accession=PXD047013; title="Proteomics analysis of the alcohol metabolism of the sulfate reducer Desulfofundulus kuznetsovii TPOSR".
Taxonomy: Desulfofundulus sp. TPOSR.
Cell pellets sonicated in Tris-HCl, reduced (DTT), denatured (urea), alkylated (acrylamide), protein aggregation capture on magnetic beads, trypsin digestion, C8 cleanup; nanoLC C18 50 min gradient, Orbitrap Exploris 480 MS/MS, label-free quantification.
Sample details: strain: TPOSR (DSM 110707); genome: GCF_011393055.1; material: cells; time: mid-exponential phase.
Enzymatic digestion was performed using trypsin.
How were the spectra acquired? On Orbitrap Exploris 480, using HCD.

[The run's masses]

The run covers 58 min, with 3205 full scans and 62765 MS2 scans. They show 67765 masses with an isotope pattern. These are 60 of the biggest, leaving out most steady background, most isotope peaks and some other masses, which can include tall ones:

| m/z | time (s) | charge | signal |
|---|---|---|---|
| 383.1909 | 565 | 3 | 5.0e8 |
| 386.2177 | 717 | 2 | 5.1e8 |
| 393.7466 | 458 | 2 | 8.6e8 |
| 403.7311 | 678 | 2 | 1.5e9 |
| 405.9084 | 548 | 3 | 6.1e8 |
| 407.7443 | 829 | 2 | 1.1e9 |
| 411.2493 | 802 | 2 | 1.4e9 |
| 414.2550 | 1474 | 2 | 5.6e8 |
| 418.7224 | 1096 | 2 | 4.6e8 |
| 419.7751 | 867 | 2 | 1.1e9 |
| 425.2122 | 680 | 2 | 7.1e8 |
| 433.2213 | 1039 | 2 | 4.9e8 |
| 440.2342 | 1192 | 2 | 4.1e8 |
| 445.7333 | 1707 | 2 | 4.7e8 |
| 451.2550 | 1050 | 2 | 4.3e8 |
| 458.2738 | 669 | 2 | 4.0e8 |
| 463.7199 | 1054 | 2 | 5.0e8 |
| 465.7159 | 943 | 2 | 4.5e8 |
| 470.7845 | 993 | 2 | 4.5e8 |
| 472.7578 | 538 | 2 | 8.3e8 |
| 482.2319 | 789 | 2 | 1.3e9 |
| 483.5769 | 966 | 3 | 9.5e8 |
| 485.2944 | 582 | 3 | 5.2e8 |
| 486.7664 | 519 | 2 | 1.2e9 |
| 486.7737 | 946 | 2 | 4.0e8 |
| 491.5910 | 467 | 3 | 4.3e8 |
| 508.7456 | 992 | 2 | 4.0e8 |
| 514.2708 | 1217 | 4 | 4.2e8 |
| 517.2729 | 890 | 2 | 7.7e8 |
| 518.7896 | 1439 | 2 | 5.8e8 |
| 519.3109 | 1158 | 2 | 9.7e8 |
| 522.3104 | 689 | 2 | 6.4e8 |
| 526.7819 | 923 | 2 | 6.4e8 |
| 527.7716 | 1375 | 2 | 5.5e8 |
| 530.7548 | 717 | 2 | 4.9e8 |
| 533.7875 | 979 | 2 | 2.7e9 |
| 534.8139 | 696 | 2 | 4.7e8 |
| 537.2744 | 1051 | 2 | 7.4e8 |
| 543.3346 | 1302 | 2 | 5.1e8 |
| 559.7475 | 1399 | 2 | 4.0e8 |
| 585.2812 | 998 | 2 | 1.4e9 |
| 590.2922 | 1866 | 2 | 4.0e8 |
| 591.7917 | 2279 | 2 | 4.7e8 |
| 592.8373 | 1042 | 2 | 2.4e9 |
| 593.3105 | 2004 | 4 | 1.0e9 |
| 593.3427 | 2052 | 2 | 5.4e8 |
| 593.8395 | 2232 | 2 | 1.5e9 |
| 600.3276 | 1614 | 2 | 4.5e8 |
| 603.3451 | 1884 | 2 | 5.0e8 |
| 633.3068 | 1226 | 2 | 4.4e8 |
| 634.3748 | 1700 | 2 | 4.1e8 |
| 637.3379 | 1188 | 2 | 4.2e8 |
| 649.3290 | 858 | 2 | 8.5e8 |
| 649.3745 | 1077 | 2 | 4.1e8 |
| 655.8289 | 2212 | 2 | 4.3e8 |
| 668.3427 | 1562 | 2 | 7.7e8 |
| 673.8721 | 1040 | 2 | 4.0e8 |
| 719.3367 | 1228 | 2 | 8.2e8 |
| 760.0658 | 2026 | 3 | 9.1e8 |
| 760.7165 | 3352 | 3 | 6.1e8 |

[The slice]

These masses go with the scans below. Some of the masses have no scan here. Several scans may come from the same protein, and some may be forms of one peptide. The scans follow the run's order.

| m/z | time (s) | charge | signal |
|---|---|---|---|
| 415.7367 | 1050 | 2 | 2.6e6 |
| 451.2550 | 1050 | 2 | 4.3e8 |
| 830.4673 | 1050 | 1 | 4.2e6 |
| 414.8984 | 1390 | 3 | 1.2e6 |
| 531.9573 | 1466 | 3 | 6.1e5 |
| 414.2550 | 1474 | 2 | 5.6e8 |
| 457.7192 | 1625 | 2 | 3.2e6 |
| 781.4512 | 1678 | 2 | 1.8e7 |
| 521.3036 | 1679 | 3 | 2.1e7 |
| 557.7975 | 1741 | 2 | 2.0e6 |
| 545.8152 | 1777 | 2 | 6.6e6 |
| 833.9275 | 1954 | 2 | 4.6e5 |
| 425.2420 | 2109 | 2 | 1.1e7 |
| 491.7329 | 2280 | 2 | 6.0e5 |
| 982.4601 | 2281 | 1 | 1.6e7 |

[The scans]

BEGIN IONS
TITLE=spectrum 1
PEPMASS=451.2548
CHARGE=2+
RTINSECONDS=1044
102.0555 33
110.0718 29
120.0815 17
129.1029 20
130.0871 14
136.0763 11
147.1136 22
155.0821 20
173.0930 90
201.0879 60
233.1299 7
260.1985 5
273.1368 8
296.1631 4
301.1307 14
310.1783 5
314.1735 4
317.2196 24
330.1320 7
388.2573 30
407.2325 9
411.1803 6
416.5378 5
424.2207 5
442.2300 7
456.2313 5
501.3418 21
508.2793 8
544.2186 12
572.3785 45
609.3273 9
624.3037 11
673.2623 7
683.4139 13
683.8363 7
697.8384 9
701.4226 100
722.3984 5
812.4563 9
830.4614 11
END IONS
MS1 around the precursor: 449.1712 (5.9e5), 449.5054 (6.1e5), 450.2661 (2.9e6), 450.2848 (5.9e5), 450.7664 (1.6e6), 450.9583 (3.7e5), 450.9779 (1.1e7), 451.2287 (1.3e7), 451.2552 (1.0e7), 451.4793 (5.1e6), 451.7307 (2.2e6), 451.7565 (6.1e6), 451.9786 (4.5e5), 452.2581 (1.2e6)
Sequences that fit:
- AEEALAGLK (prob. 0.99)
Fragment ions: 147.11 [y1], 260.20 [y2], 317.22 [y3], 388.26 [y4], 501.34 [y5], 572.38 [y6], 701.42 [y7], 830.46 [y8], 201.09 [b2], 330.13 [b3], 129.10 [y1-H2O], 130.09 [y1-NH3], 683.41 [y7-H2O], 812.46 [y8-H2O], 624.30 [b7-H2O], 173.09 [a2], 296.16 [internal EAL-H2O], 314.17 [internal EAL], 102.06 [E immonium]

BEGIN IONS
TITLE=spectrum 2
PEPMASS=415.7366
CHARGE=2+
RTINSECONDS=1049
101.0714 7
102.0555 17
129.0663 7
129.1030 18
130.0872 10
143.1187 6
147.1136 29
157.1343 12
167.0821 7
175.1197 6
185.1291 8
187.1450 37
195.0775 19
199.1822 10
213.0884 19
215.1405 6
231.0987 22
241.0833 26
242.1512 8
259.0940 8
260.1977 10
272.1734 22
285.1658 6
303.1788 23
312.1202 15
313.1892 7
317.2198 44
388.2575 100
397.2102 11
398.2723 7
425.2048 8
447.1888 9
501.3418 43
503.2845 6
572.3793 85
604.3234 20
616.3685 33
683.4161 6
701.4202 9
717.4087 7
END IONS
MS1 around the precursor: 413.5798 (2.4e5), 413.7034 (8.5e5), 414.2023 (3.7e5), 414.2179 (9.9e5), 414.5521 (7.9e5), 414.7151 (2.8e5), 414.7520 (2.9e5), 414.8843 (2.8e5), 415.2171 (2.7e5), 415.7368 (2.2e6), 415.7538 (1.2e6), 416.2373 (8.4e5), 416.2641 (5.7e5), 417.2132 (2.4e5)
Against scan 1, the neutral mass is about 71.04 Da lighter. The two peak together, so the shorter may have broken off the longer in the ion source. Shared peaks include scan 1's y1, y2, y3, y4, y5, y6 and y7. Moved by the same mass: scan 1's b3 to 259.09 (b2 here).
Sequences that fit:
- EEALAGLK (prob. 0.99)
Fragment ions: 147.11 [y1], 260.20 [y2], 317.22 [y3], 388.26 [y4], 501.34 [y5], 572.38 [y6], 701.42 [y7], 259.09 [b2], 129.10 [y1-H2O], 130.09 [y1-NH3], 683.42 [y7-H2O], 241.08 [b2-H2O], 312.12 [b3-H2O], 425.20 [b4-H2O], 102.06 [a1], 231.10 [a2], 101.07 [internal AG-CO], 129.07 [internal AG], 157.13 [internal AL-CO], 185.13 [internal AL], 242.15 [internal LAG], 313.19 [internal ALAG]

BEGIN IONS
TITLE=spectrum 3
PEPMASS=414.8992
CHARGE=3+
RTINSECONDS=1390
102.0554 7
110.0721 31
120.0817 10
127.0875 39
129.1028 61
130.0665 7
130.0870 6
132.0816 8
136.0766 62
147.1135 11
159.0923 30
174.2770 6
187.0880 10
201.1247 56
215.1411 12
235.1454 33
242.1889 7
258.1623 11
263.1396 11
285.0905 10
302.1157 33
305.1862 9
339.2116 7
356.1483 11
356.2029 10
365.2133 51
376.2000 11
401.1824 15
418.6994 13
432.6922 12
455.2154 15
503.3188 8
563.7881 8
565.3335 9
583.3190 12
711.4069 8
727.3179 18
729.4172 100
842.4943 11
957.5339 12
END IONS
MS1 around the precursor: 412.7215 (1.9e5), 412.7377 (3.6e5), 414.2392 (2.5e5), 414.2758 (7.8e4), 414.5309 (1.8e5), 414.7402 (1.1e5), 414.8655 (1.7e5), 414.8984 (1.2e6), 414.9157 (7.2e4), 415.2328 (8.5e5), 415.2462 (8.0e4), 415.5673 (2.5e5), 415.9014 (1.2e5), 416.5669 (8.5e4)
Sequences that fit:
- VWDIPEEVKK (prob. 0.99)
Fragment ions: 147.11 [y1], 503.32 [y4], 729.42 [y6], 365.21 [y6²⁺], 842.49 [y7], 957.53 [y8], 401.18 [b3], 129.10 [y1-H2O], 130.09 [y1-NH3], 711.41 [y6-H2O], 356.20 [y6-H2O²⁺], 563.79 [y9-NH3²⁺], 258.16 [a2], 356.15 [internal PEE], 455.22 [internal DIPE], 102.06 [E immonium], 159.09 [W immonium]

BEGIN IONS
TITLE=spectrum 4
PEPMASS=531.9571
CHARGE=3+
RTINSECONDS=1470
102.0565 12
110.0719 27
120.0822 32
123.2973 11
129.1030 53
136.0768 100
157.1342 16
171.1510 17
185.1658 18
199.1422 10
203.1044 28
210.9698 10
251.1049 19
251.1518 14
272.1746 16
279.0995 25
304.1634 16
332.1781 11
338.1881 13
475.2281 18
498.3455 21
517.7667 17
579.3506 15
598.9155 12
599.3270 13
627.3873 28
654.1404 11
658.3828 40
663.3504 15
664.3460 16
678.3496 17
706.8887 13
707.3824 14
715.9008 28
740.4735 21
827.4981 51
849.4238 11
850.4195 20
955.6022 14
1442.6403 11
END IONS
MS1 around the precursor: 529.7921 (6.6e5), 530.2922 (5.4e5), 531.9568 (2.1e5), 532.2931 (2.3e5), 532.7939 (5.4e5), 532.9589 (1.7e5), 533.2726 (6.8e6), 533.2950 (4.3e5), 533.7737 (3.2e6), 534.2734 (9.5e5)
Sequences that fit:
- YDSATTKSIELLPR (prob. 0.99)
Fragment ions: 272.17 [y2], 498.35 [y4], 627.39 [y5], 740.47 [y6], 827.50 [y7], 955.60 [y8], 579.35 [y10²⁺], 658.38 [y12²⁺], 715.90 [y13²⁺], 279.10 [b2], 706.89 [y13-H2O²⁺], 707.38 [y13-NH3²⁺], 251.10 [a2], 203.10 [internal TT], 102.06 [E immonium], 136.08 [Y immonium]

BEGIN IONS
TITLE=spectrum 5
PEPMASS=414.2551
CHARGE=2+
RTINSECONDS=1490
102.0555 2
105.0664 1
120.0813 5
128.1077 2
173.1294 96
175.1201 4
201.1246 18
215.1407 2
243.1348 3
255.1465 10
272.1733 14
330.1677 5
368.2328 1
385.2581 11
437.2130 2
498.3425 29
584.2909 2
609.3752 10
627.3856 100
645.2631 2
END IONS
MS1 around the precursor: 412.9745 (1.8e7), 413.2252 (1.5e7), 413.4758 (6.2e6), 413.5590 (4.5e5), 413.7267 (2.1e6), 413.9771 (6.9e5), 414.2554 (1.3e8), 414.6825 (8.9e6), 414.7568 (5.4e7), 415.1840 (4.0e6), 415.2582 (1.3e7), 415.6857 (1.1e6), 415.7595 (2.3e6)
Relative to scan 4, the neutral mass is about 766.35 Da lighter. Recurring here: scan 4's y2, y4 and y5.
Sequences that fit:
- SIELLPR (prob. 0.99)
Fragment ions: 175.12 [y1], 272.17 [y2], 385.26 [y3], 498.34 [y4], 627.39 [y5], 201.12 [b2], 330.17 [b3], 255.15 [y2-NH3], 368.23 [y3-NH3], 609.38 [y5-H2O], 173.13 [a2], 215.14 [internal IE-CO], 243.13 [internal IE], 102.06 [E immonium]

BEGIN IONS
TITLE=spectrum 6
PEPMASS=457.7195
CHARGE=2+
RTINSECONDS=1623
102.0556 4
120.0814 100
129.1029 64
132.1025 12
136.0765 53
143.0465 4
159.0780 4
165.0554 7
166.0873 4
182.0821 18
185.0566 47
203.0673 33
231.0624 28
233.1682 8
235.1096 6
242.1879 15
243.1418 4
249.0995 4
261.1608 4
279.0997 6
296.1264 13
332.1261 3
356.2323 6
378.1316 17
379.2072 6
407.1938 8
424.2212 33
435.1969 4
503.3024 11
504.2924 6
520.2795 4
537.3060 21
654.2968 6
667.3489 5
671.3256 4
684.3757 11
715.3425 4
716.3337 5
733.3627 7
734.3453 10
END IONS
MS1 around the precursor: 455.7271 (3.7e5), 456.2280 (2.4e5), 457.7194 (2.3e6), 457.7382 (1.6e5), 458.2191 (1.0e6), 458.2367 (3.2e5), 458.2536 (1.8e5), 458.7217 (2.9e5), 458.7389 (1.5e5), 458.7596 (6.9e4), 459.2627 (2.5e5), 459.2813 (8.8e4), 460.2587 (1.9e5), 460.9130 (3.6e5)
Sequences that fit:
- DDFLKNY (prob. 0.99)
Fragment ions: 182.08 [y1], 296.13 [y2], 424.22 [y3], 537.31 [y4], 684.38 [y5], 231.06 [b2], 378.13 [b3], 733.36 [b6], 279.10 [y2-NH3], 407.19 [y3-NH3], 520.28 [y4-NH3], 667.35 [y5-NH3], 715.34 [b6-H2O], 716.33 [b6-NH3], 203.07 [a2], 233.17 [internal FL-CO], 242.19 [internal LK], 261.16 [internal FL], 356.23 [internal LKN], 503.30 [internal FLKN], 120.08 [F immonium], 136.08 [Y immonium]

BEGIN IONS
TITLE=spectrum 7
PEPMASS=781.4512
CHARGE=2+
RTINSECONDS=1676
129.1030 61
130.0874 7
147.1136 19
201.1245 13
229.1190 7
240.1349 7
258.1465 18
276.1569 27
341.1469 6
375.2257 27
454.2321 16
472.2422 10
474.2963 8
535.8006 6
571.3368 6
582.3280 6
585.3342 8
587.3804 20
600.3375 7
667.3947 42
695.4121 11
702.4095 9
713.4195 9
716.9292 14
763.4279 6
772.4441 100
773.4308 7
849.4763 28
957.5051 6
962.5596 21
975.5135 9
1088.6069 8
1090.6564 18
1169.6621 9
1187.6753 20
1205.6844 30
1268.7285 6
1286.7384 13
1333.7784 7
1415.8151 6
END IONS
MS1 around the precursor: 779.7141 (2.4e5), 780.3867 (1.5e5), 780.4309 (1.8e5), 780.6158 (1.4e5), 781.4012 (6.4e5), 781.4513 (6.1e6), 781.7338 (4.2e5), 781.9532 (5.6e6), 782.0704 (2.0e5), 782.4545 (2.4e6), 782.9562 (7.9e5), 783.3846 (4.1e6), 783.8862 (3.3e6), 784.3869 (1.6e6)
Sequences that fit:
- EVKDKIFDLVVEK (prob. 0.99)
Fragment ions: 147.11 [y1], 276.16 [y2], 375.23 [y3], 474.30 [y4], 587.38 [y5], 702.41 [y6], 849.48 [y7], 962.56 [y8], 1090.66 [y9], 1205.68 [y10], 1333.78 [y11], 667.39 [y11²⁺], 716.93 [y12²⁺], 229.12 [b2], 472.24 [b4], 600.34 [b5], 713.42 [b6], 975.51 [b8], 1088.61 [b9], 1187.68 [b10], 1286.74 [b11], 129.10 [y1-H2O], 130.09 [y1-NH3], 258.15 [y2-H2O], 1415.82 [y12-NH3], 454.23 [b4-H2O], 582.33 [b5-H2O], 695.41 [b6-H2O], 957.51 [b8-H2O], 535.80 [b9-H2O²⁺], 1169.66 [b10-H2O], 585.33 [b10-H2O²⁺], 1268.73 [b11-H2O], 201.12 [a2], 772.44 [p-H2O²⁺]

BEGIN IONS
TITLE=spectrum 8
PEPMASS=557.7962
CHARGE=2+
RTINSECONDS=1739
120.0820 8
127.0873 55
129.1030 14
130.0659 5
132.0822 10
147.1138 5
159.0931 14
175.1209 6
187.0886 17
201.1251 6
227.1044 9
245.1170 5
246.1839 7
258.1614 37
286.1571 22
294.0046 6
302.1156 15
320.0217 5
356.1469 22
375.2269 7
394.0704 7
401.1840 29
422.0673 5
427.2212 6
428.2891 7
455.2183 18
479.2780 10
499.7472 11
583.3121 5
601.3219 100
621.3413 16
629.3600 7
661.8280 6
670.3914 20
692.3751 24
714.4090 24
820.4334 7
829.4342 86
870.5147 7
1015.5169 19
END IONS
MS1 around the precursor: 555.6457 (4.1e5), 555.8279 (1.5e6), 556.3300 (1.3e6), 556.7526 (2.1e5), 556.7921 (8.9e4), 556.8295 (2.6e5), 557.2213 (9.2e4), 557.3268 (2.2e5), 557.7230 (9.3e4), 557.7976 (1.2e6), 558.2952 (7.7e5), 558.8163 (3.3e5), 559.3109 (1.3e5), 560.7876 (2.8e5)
Relative to scan 3, the neutral mass is about 128.10 Da lighter. The peaks in common include scan 3's b3 and y1. Shifted by that mass: scan 3's y4 to 375.23 (y3 here), y6 to 601.32 (y5 here), y7 to 714.41 (y6 here), y8 to 829.43 (y7 here).
Sequences that fit:
- VWDIPEEVK (prob. 0.99)
Fragment ions: 147.11 [y1], 246.18 [y2], 375.23 [y3], 601.32 [y5], 714.41 [y6], 829.43 [y7], 1015.52 [y8], 286.16 [b2], 401.18 [b3], 129.10 [y1-H2O], 583.31 [y5-H2O], 499.75 [y8-NH3²⁺], 258.16 [a2], 227.10 [internal PE], 302.12 [internal WD], 356.15 [internal PEE], 455.22 [internal DIPE], 159.09 [W immonium]

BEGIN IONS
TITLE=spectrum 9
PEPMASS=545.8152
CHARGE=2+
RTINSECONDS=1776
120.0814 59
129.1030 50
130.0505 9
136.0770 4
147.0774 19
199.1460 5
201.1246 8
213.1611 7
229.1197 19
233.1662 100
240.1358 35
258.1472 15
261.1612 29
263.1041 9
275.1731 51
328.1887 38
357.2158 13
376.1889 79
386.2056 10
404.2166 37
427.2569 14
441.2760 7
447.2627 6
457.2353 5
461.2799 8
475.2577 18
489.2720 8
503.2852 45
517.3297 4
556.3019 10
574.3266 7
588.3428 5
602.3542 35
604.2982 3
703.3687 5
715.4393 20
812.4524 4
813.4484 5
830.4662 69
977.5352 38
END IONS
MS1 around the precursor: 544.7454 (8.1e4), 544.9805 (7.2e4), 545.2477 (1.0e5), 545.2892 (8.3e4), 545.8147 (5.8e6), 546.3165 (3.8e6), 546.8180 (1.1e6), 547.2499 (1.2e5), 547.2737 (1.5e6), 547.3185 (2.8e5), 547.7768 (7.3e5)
Sequences that fit:
- IFDLVVEKQ (prob. 0.99)
Fragment ions: 147.08 [y1], 275.17 [y2], 404.22 [y3], 503.29 [y4], 602.35 [y5], 715.44 [y6], 830.47 [y7], 977.54 [y8], 261.16 [b2], 376.19 [b3], 489.27 [b4], 588.34 [b5], 130.05 [y1-NH3], 258.15 [y2-NH3], 386.21 [y3-H2O], 812.45 [y7-H2O], 233.17 [a2], 461.28 [a4], 199.15 [internal VV], 201.12 [internal DL-CO], 213.16 [internal LV], 229.12 [internal DL], 263.10 [internal FD], 328.19 [internal DLV], 357.22 [internal VEK], 427.26 [internal DLVV], 441.28 [internal LVVE], 475.26 [internal FDLV], 120.08 [F immonium]

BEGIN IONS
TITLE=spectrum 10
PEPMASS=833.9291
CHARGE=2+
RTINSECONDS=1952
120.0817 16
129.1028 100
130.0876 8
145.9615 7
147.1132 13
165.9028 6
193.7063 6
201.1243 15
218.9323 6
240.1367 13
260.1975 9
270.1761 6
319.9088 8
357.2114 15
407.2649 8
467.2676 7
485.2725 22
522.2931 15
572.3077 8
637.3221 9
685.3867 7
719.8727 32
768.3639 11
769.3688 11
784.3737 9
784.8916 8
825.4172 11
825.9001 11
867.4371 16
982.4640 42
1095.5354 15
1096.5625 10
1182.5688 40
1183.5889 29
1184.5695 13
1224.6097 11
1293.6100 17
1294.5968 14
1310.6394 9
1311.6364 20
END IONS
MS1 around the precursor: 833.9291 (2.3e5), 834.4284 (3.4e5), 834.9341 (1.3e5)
Sequences that fit:
- VEKQSIDVMDDFLK (prob. 0.99)
Fragment ions: 147.11 [y1], 260.20 [y2], 407.26 [y3], 522.29 [y4], 637.32 [y5], 768.36 [y6], 867.44 [y7], 982.46 [y8], 1095.54 [y9], 1182.57 [y10], 1310.64 [y11], 719.87 [y12²⁺], 784.37 [y13²⁺], 357.21 [b3], 485.27 [b4], 572.31 [b5], 685.39 [b6], 129.10 [y1-H2O], 130.09 [y1-NH3], 1293.61 [y11-NH3], 467.27 [b4-H2O], 201.12 [a2], 825.42 [p-NH3²⁺], 120.08 [F immonium]

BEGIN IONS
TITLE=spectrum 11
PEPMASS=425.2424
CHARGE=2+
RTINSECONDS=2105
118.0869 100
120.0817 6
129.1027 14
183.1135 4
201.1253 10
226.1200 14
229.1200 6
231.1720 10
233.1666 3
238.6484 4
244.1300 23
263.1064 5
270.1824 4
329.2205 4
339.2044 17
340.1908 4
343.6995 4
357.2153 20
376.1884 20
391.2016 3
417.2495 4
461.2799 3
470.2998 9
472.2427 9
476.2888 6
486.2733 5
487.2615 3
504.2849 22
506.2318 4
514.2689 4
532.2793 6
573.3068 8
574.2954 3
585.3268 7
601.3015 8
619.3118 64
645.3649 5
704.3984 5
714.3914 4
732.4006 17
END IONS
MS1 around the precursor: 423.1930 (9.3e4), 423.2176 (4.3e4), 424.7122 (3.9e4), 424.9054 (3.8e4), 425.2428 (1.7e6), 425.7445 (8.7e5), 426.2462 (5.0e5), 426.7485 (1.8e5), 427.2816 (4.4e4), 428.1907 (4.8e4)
Sequences that fit:
- DKIFDLV (prob. 0.98)
Fragment ions: 118.09 [y1], 231.17 [y2], 244.13 [b2], 357.22 [b3], 504.28 [b4], 619.31 [b5], 732.40 [b6], 226.12 [b2-H2O], 339.20 [b3-H2O], 340.19 [b3-NH3], 486.27 [b4-H2O], 487.26 [b4-NH3], 601.30 [b5-H2O], 714.39 [b6-H2O], 329.22 [a3], 476.29 [a4], 704.40 [a6], 201.13 [internal DL-CO], 229.12 [internal DL], 263.11 [internal FD], 376.19 [internal IFD], 120.08 [F immonium]

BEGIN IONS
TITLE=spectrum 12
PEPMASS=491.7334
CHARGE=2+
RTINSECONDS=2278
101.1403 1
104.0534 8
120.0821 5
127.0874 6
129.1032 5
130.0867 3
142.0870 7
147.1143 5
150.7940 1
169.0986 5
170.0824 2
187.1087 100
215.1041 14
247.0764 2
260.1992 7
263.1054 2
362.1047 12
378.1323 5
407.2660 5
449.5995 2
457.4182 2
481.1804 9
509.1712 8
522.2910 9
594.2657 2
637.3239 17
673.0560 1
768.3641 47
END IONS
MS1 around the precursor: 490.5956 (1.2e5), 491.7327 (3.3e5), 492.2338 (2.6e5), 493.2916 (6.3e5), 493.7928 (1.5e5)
Compared with scan 10, this peptide measures about 684.39 Da lighter. The peaks in common include scan 10's y1, y2, y3, y4, y5 and y6.
Sequences that fit:
- DVMDDFLK (prob. 0.99)
Fragment ions: 147.11 [y1], 260.20 [y2], 407.27 [y3], 522.29 [y4], 637.32 [y5], 768.36 [y6], 215.10 [b2], 129.10 [y1-H2O], 130.09 [y1-NH3], 187.11 [a2], 247.08 [internal MD], 263.11 [internal DF], 362.10 [internal MDD], 378.13 [internal DDF], 509.17 [internal MDDF], 104.05 [M immonium], 120.08 [F immonium]

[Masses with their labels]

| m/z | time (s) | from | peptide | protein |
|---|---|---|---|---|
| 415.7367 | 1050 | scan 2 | EEALAGLK | Uncharacterized protein (A0A1M6L4V5) |
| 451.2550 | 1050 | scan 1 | AEEALAGLK | Uncharacterized protein (A0A1M6L4V5) |
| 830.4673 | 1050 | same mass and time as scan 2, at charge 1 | EEALAGLK | Uncharacterized protein (A0A1M6L4V5) |
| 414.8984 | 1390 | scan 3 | VWDIPEEVKK | BFD-like [2Fe-2S] binding domain-containing protein (A0A1M6F9S6) |
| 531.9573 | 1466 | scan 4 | YDSATTKSIELLPR | Uncharacterized protein (A0A1M6L4V5) |
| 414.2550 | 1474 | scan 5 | SIELLPR | Uncharacterized protein (A0A1M6L4V5) |
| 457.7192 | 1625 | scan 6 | DDFLKNY | Uncharacterized protein (A0A1M6L4V5) |
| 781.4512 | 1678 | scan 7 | EVKDKIFDLVVEK | Uncharacterized protein (A0A1M6L4V5) |
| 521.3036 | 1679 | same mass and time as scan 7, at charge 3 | EVKDKIFDLVVEK | Uncharacterized protein (A0A1M6L4V5) |
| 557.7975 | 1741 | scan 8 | VWDIPEEVK | BFD-like [2Fe-2S] binding domain-containing protein (A0A1M6F9S6) |
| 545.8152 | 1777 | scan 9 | IFDLVVEKQ | Uncharacterized protein (A0A1M6L4V5) |
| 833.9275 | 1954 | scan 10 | VEKQSIDVMDDFLK | Uncharacterized protein (A0A1M6L4V5) |
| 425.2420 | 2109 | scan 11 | DKIFDLV | Uncharacterized protein (A0A1M6L4V5) |
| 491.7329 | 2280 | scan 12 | DVMDDFLK | Uncharacterized protein (A0A1M6L4V5) |
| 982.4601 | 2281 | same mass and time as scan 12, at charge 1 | DVMDDFLK | Uncharacterized protein (A0A1M6L4V5) |

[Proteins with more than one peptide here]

- Scans 1, 2, 4, 5, 6, 7, 9, 10, 11 and 12: 10 peptides of Uncharacterized protein (SAMN02745219_03056, A0A1M6L4V5, Desulfofundulus thermosubterraneus). These scans cover residues 26-34 and 57-96 of its 96 residues.
- Scans 3 and 8: 2 peptides of BFD-like [2Fe-2S] binding domain-containing protein (SAMN02745219_01412, A0A1M6F9S6, Desulfofundulus thermosubterraneus). These scans cover residues 167-176 of its 204 residues.